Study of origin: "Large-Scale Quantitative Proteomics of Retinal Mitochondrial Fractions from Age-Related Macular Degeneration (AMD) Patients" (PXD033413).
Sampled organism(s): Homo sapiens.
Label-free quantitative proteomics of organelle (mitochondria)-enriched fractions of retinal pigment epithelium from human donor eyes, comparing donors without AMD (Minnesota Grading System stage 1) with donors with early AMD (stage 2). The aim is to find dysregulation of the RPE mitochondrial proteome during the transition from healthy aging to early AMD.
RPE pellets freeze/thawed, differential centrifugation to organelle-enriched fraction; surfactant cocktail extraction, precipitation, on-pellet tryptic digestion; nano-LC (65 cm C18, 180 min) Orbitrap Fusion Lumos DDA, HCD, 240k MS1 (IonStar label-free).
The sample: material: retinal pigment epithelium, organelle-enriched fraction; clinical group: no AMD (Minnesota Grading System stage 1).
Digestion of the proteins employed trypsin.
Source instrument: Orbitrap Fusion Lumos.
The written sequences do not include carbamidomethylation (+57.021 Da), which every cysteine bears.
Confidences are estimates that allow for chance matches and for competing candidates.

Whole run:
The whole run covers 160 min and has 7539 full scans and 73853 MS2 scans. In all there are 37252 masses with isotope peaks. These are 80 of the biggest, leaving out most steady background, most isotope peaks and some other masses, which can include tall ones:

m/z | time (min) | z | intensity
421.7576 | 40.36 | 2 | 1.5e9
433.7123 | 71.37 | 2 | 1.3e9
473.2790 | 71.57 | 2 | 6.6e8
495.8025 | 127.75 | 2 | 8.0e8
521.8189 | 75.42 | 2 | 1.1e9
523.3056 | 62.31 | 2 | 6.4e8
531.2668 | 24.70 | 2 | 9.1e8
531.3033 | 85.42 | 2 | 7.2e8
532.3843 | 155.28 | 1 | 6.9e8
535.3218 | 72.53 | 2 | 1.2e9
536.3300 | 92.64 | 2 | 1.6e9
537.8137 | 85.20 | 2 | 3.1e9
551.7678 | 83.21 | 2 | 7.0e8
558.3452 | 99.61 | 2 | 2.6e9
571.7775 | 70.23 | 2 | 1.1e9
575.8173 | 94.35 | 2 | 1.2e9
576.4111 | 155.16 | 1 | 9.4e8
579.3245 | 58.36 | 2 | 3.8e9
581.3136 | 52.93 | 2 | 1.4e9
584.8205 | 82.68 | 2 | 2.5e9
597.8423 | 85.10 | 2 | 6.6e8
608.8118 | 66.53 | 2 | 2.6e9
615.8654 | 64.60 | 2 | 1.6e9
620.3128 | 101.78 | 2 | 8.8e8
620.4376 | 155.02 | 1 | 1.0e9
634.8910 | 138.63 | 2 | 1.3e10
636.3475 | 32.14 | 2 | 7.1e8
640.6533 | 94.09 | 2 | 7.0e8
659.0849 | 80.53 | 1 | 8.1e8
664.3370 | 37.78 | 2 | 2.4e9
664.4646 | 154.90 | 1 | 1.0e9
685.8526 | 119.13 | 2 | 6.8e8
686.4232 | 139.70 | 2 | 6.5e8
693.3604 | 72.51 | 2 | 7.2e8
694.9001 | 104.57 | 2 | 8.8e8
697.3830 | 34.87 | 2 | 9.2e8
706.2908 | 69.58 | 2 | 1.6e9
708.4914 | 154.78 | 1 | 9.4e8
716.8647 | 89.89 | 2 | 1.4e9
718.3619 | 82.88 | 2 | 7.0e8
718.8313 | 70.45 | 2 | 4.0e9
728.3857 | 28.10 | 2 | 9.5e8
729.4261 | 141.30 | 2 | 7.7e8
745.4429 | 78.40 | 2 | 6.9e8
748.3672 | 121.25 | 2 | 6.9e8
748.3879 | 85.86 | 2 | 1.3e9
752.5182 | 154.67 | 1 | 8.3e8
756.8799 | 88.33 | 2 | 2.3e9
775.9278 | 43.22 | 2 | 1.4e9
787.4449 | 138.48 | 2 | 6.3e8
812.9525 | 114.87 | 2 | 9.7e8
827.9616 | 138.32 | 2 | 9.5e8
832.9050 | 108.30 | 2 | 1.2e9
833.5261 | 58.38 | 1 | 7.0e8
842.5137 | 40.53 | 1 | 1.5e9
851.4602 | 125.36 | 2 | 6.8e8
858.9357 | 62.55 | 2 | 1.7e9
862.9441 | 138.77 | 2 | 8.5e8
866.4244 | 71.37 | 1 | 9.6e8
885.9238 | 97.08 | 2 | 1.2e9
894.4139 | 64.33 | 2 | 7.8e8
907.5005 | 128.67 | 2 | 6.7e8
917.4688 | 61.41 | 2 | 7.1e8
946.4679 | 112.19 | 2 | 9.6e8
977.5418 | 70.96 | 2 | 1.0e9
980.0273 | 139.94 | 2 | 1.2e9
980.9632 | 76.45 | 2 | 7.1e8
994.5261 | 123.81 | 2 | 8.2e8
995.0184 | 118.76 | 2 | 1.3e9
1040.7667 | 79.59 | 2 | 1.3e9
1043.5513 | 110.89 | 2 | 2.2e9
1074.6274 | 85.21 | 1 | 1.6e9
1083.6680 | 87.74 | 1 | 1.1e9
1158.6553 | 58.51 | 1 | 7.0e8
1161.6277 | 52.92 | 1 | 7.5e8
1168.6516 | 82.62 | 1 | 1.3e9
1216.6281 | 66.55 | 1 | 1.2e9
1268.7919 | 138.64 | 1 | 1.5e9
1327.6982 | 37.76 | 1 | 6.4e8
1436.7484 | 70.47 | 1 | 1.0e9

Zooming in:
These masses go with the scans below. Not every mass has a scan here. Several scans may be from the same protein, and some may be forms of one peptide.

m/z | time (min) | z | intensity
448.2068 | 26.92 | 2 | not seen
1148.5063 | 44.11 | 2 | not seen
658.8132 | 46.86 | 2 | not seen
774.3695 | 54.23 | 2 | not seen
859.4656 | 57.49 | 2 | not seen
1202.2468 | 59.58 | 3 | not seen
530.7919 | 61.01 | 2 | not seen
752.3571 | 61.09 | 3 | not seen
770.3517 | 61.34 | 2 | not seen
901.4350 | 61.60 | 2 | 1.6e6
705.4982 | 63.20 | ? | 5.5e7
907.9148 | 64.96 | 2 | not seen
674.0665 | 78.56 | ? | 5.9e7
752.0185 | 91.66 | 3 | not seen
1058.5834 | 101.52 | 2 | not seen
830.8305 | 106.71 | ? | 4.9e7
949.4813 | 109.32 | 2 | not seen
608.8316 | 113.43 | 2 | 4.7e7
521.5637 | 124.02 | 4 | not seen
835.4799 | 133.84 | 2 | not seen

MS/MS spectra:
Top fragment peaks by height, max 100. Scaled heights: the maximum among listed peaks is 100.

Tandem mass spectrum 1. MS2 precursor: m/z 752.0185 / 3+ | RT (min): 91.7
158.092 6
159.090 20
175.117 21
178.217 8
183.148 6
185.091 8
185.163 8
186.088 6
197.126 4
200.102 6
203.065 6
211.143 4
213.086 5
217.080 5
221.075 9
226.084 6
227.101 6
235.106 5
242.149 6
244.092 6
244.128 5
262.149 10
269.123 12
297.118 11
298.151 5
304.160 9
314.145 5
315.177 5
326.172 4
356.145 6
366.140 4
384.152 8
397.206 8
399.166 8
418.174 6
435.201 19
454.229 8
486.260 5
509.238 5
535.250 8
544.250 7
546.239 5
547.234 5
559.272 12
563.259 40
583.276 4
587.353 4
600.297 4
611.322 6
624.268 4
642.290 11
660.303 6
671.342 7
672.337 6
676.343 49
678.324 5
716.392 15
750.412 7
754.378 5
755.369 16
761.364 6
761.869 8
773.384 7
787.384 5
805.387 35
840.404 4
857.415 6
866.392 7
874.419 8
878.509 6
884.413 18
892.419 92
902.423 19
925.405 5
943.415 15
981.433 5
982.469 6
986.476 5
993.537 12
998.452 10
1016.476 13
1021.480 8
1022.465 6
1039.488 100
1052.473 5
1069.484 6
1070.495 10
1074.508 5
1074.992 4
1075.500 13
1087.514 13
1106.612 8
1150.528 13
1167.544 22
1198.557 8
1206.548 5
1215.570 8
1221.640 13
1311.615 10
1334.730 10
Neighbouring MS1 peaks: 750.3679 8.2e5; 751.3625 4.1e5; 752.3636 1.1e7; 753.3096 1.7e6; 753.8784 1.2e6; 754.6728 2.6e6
Sequence: ETWKDLENAQFSEIQMER
Certainty: 99%
Source protein: Thiol S-methyltransferase TMT1B (TMT1B, Q6UX53)
Fragment ions: 1039.49 is y8, 892.42 is y7, 676.34 is y5, 563.26 is y4, 805.39 is y6, 1167.54 is y9, 175.12 is y1, 159.09 is immonium W, 435.20 is y3, 902.42 is b7, 884.41 is b7-18, 755.37 is b6-18, 1016.48 is b8, 1087.51 is b9, 1150.53 is y9-17, 642.29 is b5-18, 998.45 is b8-18, 304.16 is y2, 1215.57 is b10, 399.17 is b3-18, 874.42 is y7-18, 1021.48 is y8-18, 535.25 is b9-18^2, 773.38 is b6, 544.25 is b9^2, 1022.47 is y8-17, 1069.48 is b9-18, 660.30 is b5, 186.09 is int NA, 200.10 is int AQ, 226.08 is int EN-18, 158.09 is y1-17, 244.09 is int EN, 418.17 is y3-17, 242.15 is int IQ, 213.09 is b2-18, 787.38 is y6-18, 546.24 is y4-17, 314.15 is int NAQ, 217.08 is int SE, 235.11 is int FS, 244.13 is int KD

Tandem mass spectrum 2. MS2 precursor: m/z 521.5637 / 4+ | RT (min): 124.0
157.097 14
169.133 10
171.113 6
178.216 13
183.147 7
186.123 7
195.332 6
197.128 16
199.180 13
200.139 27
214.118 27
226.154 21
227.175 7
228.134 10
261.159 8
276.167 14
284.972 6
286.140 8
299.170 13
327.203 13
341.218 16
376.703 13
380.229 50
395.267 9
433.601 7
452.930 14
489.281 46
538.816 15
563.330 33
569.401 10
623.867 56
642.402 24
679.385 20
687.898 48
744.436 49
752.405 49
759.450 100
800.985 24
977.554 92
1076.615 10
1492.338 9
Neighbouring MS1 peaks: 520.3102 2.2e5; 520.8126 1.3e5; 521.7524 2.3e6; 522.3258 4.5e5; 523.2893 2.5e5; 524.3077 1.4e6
Sequence: GVVNLLLQGLVPKPHLETR
Certainty: 99%
Source protein: Sorting nexin-19 (SNX19, Q92543)
Fragment ions: 977.55 is y8, 623.87 is y11^2, 752.41 is y6, 744.44 is y13^2, 687.90 is y12^2, 489.28 is y8^2, 200.14 is int NL-28, 214.12 is int VN, 800.99 is y14^2, 226.15 is int PK, 679.39 is y12-17^2, 341.22 is int NLL, 197.13 is int VP, 538.82 is y9^2, 276.17 is y2, 157.10 is b2, 299.17 is int LQG, 327.20 is int VNL, 199.18 is int LL-28, 376.70 is y6^2, 228.13 is int NL, 169.13 is int VP-28, 1076.62 is y9, 186.12 is int VN-28, 227.18 is int LL, 171.11 is int GL

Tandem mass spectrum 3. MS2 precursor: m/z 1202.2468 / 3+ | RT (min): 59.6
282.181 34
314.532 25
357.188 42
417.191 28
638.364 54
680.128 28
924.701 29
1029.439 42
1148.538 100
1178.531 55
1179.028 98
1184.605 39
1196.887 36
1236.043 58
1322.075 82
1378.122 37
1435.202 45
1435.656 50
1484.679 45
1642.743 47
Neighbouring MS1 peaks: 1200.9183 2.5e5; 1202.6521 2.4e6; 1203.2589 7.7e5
Sequence: KNNPAIVIIGNN(+0.98)GQIHYDHQNDGASQALASCQR
Certainty: 90%
Source protein: Protein ERGIC-53 (LMAN1, P49257)
Fragment ions: 1148.54 is y11, 1179.03 is y21^2 iso1, 1236.04 is y22^2, 1178.53 is y21^2, 638.36 is b6, 1642.74 is y15, 1029.44 is y18^2, 357.19 is b3, 1378.12 is y25^2, 282.18 is int PAI

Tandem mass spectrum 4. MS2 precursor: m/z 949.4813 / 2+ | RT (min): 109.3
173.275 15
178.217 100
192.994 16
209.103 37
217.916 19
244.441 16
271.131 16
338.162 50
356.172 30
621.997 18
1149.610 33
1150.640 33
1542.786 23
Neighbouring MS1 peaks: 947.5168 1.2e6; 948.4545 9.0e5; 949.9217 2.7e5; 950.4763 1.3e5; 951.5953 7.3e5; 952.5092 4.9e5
Sequence: HAFPLSNGQALFAFSYK
Certainty: 60%
Source protein: Phosphatidylinositol-3-phosphate phosphatase MTMR1 (MTMR1, Q13613), if the peptide is right
Fragment ions: 338.16 is b3-18, 209.10 is b2, 356.17 is b3, 1542.79 is y14

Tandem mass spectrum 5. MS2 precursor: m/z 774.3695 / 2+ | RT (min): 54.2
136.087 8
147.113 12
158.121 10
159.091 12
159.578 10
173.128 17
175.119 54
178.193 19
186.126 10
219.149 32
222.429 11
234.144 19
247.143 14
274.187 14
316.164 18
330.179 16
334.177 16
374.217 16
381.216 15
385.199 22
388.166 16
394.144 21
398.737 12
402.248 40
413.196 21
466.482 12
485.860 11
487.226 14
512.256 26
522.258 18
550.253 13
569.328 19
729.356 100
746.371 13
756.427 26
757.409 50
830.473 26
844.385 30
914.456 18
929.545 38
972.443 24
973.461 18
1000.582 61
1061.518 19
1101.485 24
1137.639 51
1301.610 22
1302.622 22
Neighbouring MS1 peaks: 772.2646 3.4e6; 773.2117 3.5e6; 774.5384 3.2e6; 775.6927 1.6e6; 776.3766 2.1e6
Sequence: VFSLEQDPEEAQR
Certainty: 99%
Source protein: PH domain leucine-rich repeat-containing protein phosphatase 2 (PHLPP2, Q6ZVD8)
Fragment ions: 729.36 is y6, 175.12 is y1, 219.15 is a2, 844.39 is y7, 1101.49 is y9, 972.44 is y8, 1302.62 is y11 iso1, 1301.61 is y11, 316.16 is b3-18, 374.22 is y3, 334.18 is b3, 247.14 is b2

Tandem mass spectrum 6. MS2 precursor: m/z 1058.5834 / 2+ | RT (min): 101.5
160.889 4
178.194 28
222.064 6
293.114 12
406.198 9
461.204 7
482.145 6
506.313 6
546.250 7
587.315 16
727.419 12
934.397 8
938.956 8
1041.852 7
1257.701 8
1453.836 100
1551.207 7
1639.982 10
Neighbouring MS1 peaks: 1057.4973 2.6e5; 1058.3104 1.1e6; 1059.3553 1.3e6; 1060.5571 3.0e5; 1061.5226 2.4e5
Sequence: YEIASVPVSLQTLKPVTDR
Certainty: 90%
Source protein: WD repeat-containing protein WRAP73 (WRAP73, Q9P2S5)
Fragment ions: 1453.84 is y13, 587.32 is y5, 727.42 is y13^2, 293.11 is b2, 406.20 is b3, 1257.70 is y11, 546.25 is b5-18

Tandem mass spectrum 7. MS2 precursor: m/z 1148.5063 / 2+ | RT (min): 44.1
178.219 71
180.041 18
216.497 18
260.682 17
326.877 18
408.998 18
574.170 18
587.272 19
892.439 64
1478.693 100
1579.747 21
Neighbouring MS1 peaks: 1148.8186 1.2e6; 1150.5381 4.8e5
Sequence: ENSQEETPETTASPIEYQDK
Certainty: 60%
Source protein: Ventricular zone-expressed PH domain-containing protein homolog 1 (VEPH1, Q14D04), if the peptide is right
Fragment ions: 1478.69 is y13, 892.44 is y7, 1579.75 is y14, 587.27 is int PETTAS

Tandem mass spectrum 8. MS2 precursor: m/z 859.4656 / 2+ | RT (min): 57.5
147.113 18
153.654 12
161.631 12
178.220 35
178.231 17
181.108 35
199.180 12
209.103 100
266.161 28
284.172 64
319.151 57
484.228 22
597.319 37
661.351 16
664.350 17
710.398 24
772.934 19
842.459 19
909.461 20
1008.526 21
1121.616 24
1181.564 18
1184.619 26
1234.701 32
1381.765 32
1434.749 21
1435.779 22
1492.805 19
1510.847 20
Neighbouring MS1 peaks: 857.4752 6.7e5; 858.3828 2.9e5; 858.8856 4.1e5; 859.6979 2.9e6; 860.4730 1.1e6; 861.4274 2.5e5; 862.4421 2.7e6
Sequence: HAQFLLVNFNHIHK
Certainty: 99%
Source protein: Phosphatidylinositol 4-kinase alpha (PI4KA, P42356)
Fragment ions: 209.10 is b2, 284.17 is y2, 319.15 is b3-18, 597.32 is b5, 181.11 is a2, 1381.77 is y11, 1234.70 is y10, 266.16 is y2-18, 1184.62 is b10, 710.40 is b6, 1121.62 is y9, 484.23 is b4, 1434.75 is b12, 1008.53 is y8, 909.46 is y7, 1492.81 is y12-17, 147.11 is y1, 661.35 is b11^2

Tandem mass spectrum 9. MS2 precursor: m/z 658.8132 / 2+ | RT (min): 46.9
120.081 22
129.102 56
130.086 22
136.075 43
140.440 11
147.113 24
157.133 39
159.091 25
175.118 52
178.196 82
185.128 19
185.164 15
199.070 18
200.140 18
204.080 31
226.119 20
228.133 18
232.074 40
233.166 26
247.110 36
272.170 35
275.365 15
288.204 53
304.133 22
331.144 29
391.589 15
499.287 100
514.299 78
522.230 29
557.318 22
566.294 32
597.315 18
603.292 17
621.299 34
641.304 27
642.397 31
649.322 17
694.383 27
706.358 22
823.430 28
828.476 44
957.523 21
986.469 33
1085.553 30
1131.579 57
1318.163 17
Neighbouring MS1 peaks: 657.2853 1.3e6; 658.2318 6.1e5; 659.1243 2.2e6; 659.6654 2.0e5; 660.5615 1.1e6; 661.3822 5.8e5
Sequence: CAVYEHWVPR
Certainty: 99%
Source protein: UDP-glucose 6-dehydrogenase (UGDH, O60701)
Fragment ions: 175.12 is y1, 136.08 is immonium Y, 232.07 is b2, 272.17 is y2, 986.47 is y7, 204.08 is a2, 1085.55 is y8, 331.14 is b3, 823.43 is y6, 694.38 is y5, 159.09 is immonium W, 557.32 is y4

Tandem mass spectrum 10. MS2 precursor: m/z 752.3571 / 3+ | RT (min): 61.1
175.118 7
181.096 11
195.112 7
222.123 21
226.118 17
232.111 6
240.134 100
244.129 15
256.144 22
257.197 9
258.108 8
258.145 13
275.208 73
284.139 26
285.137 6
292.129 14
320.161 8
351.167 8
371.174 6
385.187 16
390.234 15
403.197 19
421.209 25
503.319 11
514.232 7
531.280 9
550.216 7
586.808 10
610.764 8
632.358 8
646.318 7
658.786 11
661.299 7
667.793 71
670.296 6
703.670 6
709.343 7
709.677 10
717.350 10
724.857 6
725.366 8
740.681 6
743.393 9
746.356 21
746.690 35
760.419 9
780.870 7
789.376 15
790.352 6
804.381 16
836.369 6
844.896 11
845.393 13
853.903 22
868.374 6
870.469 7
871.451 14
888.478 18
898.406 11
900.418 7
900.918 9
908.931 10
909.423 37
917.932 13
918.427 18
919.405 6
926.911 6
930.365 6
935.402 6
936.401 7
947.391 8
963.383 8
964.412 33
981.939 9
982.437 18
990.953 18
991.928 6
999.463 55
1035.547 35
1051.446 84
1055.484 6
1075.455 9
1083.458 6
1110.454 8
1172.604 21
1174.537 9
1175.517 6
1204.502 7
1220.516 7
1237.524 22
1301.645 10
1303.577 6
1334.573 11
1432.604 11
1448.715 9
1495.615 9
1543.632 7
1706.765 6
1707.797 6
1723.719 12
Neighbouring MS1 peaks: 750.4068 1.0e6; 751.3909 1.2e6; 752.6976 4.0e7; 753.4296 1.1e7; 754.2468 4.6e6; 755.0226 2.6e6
Sequence: EKYQEEFEHFQQELDKK
Certainty: 99%
Source protein: Protein ERGIC-53 (LMAN1, P49257)
Fragment ions: 240.13 is b2-18, 275.21 is y2, 999.46 is y15^2, 909.42 is y14-17^2, 746.69 is prec-17^3, 1035.55 is y8, 421.21 is b3, 853.90 is y13^2, 746.36 is prec-18^3, 1172.60 is y9, 403.20 is b3-18, 888.48 is y7, 918.43 is y14^2 iso1, 390.23 is y3, 244.13 is int DK, 789.38 is y12^2, 871.45 is y7-17, 292.13 is int YQ, 845.39 is y13-17^2, 258.15 is b2, 917.93 is y14^2, 844.90 is y13-18^2, 503.32 is y4, 709.68 is y16^3 iso1, 1301.65 is y10, 908.93 is y14-18^2, 586.81 is y9^2, 743.39 is y6-17, 1448.72 is y11, 257.20 is y2-18, 760.42 is y6, 632.36 is y5, 610.76 is b9^2, 258.11 is int QE, 709.34 is y16^3, 780.87 is y12-17^2, 1220.52 is b9, 936.40 is b7-18, 870.47 is y7-18, 550.22 is int YQEE, 724.86 is y11^2, 1083.46 is b8

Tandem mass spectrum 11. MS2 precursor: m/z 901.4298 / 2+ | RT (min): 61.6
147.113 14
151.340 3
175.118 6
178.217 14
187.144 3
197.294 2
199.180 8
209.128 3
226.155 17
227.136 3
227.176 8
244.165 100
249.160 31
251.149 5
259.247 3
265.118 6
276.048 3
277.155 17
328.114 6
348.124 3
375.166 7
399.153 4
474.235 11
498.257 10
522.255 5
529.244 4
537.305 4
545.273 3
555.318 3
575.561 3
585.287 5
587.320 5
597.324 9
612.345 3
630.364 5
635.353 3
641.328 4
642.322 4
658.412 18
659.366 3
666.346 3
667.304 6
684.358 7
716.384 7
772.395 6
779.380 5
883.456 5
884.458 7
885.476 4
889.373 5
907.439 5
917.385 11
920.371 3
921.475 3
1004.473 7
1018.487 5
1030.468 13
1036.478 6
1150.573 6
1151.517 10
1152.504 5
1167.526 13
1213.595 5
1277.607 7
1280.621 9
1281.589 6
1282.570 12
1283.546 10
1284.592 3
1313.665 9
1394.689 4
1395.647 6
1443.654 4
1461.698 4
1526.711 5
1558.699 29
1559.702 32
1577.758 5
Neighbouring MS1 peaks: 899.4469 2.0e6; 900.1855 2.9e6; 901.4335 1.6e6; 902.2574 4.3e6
Sequence: YLMDEGAHLHIYDPK
Certainty: 99%
Source protein: UDP-glucose 6-dehydrogenase (UGDH, O60701)
Fragment ions: 244.17 is y2, 1559.70 is b13 iso1, 249.16 is a2, 1558.70 is b13, 226.16 is y2-18, 277.16 is b2, 147.11 is y1, 1167.53 is b10, 1030.47 is b9, 917.39 is b8, 1280.62 is b11, 772.40 is y6, 522.26 is y4, 529.24 is int HIYD, 1443.65 is b12, 885.48 is y7, 1394.69 is y12, 227.14 is y2-17

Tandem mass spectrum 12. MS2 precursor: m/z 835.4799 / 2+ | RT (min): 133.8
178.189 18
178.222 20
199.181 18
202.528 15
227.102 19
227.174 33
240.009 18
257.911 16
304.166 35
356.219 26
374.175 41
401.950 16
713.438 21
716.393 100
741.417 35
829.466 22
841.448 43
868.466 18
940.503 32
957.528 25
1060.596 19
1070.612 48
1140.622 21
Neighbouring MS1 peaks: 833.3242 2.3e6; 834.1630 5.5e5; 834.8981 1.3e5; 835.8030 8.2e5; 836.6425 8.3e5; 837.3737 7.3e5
Sequence: LLEMLIQLPANSVTK
Certainty: 90%
Source protein: GPI-anchor transamidase component PIGT (PIGT, Q969N2)
Fragment ions: 716.39 is y7, 1070.61 is y10, 374.18 is int LEM, 227.17 is b2, 940.50 is y9-17, 356.22 is b3, 957.53 is y9, 829.47 is y8, 713.44 is b6, 199.18 is a2

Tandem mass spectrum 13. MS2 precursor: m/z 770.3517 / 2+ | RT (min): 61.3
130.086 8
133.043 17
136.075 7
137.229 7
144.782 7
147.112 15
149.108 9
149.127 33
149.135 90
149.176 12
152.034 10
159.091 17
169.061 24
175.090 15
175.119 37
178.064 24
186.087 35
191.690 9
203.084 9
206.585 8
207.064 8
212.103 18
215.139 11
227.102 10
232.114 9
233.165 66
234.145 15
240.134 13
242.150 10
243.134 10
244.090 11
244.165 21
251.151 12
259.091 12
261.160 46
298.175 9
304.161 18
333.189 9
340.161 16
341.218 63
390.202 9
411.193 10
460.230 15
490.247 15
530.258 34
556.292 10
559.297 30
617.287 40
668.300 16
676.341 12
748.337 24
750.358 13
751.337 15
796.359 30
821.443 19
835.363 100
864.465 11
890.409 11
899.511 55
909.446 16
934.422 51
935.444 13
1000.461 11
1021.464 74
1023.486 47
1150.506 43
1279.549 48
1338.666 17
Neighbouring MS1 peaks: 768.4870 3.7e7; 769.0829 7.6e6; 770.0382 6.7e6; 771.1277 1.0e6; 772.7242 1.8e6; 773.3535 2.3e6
Sequence: FLEESVSMSPEER
Certainty: 99%
Source protein: Ubiquitin carboxyl-terminal hydrolase isozyme L3 (UCHL3, P15374)
Fragment ions: 835.36 is y7, 1021.46 is y9, 233.17 is a2, 934.42 is y8, 1279.55 is y11, 261.16 is b2, 1150.51 is y10, 617.29 is y5, 175.12 is y1, 530.26 is y4, 748.34 is y6, 304.16 is y2, 390.20 is b3
Probable second peptide in the scan: AMTTLNIQYGDSAR/2 at m/z 770.87, with 203.08 is b2, 333.19 is y3, 668.30 is y6, 796.36 is y7, 909.45 is y8, 1023.49 is y9, 1338.67 is y12

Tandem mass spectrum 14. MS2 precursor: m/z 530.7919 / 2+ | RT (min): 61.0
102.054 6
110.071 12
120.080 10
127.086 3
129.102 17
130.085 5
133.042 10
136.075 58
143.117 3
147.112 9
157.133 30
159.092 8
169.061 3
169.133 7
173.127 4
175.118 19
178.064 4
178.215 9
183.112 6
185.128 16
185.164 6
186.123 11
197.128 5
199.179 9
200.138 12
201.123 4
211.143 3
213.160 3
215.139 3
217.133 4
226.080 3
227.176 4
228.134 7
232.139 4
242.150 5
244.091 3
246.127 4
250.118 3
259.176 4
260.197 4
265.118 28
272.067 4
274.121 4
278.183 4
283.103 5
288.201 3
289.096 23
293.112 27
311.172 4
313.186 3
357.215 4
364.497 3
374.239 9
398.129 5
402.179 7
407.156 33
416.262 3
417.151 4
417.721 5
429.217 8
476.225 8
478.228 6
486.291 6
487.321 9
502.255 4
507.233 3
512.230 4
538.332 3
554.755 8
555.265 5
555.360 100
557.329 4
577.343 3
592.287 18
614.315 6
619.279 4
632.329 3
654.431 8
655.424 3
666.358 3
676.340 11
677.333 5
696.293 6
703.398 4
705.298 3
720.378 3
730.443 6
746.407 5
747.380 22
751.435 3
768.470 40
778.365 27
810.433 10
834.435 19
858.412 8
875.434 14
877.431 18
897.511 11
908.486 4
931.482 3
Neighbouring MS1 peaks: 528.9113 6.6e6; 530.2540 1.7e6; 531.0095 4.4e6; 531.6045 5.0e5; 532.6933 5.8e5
Sequence: YENVPLIGR
Certainty: 99%
Source protein: Protein tweety homolog 2 (TTYH2, Q9BSA4)
Fragment ions: 555.36 is y5, 136.08 is immonium Y, 768.47 is y7, 407.16 is b3, 265.12 is a2, 293.11 is b2, 175.12 is y1, 897.51 is y8, 654.43 is y6, 102.05 is immonium E, 232.14 is y2, 311.17 is int NVP, 278.18 is y5^2, 751.44 is y7-17, 538.33 is y5-17
Probable second peptide in the scan: ALQASLWDR/2 at m/z 530.28, with 185.13 is b2, 313.19 is b3, 476.23 is y3, 676.34 is y5, 747.38 is y6, 875.43 is y7

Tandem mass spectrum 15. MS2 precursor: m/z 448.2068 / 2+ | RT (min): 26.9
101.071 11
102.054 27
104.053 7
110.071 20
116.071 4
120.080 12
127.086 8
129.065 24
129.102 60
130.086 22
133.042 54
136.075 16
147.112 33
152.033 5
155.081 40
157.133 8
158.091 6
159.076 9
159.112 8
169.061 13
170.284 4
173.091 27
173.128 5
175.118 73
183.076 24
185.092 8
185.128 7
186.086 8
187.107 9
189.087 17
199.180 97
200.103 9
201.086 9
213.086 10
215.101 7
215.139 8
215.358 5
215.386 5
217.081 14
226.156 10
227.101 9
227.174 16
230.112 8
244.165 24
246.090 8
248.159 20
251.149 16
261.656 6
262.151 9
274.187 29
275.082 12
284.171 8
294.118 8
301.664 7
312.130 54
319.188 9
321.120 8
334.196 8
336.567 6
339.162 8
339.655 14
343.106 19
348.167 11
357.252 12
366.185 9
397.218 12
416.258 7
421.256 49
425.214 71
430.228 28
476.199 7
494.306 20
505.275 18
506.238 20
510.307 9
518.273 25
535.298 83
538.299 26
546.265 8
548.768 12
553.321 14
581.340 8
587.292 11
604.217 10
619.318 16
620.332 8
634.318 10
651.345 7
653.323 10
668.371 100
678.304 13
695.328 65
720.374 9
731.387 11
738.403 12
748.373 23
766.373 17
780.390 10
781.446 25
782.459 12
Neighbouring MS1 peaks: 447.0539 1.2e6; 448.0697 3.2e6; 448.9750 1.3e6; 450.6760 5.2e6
Sequence: EACNFVR
Certainty: 99%
Source protein: Palmitoyl thioesterase CPT1C (CPT1C, Q8TCG5)
Fragment ions: 535.30 is y4, 175.12 is y1, 695.33 is y5, 133.04 is immonium C(cam), 421.26 is y3, 274.19 is y2, 173.09 is a2, 102.05 is a1, 518.27 is y4-17, 183.08 is b2-18, 343.11 is b3-18, 766.37 is y6, 339.66 is y5-17^2, 678.30 is y5-17, 120.08 is immonium F, 348.17 is y5^2, 604.22 is b5-18, 201.09 is b2, 158.09 is y1-17
Probable second peptide in the scan: IISSHLPK/2 at m/z 447.77, with 147.11 is y1, 227.17 is b2, 244.17 is y2, 357.25 is y3, 494.31 is y4, 538.30 is b5, 581.34 is y5, 668.37 is y6

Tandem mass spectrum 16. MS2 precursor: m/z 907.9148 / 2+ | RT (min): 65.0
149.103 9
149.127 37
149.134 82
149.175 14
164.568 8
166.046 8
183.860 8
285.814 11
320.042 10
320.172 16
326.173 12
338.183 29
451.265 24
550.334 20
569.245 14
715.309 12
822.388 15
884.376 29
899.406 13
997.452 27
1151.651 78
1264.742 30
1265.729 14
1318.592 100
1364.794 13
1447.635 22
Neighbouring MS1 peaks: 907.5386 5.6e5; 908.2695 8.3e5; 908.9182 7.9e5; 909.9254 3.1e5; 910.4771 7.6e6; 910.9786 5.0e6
Sequence: NGPVEPSHLWEAYCR
Certainty: 90%
Source protein: Sorting nexin-19 (SNX19, Q92543)
Fragment ions: 1318.59 is y10, 884.38 is y6, 997.45 is y7, 1447.64 is y11, 822.39 is y13^2, 569.25 is y4, 899.41 is prec-17^2, 715.31 is y11-18^2
Probable second peptide in the scan: ISHLVLPVQPENALKR/2 at m/z 907.53, with 338.18 is b3, 451.27 is b4, 550.33 is b5, 1151.65 is y10

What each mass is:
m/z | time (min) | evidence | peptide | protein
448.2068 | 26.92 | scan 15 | EACNFVR | CPT1C
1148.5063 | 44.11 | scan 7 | ENSQEETPETTASPIEYQDK (uncertain) | VEPH1, if the peptide is right
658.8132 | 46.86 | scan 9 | CAVYEHWVPR | UGDH
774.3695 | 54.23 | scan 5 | VFSLEQDPEEAQR | PHLPP2
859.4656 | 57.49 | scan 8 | HAQFLLVNFNHIHK | PI4KA
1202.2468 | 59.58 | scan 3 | KNNPAIVIIGNN(+0.98)GQIHYDHQNDGASQALASCQR | LMAN1
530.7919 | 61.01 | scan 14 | YENVPLIGR | TTYH2
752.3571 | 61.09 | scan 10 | EKYQEEFEHFQQELDKK | LMAN1
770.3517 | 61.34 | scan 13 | FLEESVSMSPEER | UCHL3
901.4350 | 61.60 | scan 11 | YLMDEGAHLHIYDPK | UGDH
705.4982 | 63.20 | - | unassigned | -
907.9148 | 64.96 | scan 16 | NGPVEPSHLWEAYCR | SNX19
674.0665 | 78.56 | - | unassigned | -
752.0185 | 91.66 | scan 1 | ETWKDLENAQFSEIQMER | TMT1B
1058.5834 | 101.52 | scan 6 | YEIASVPVSLQTLKPVTDR | WRAP73
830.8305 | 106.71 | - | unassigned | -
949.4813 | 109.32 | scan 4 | HAFPLSNGQALFAFSYK (uncertain) | MTMR1, if the peptide is right
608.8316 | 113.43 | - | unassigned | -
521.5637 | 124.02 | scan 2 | GVVNLLLQGLVPKPHLETR | SNX19
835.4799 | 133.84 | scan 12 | LLEMLIQLPANSVTK | PIGT

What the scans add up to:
- Scans 2 and 16: 2 peptides of Sorting nexin-19 (SNX19, Q92543). These scans cover residues 180-194 and 214-232 of its 992 residues.
- Scans 3 and 10: 2 peptides of Protein ERGIC-53 (LMAN1, P49257). These scans cover residues 160-192 and 287-303 of its 510 residues.
- Scans 9 and 11: 2 peptides of UDP-glucose 6-dehydrogenase (UGDH, O60701). These scans cover residues 196-205 and 356-370 of its 494 residues.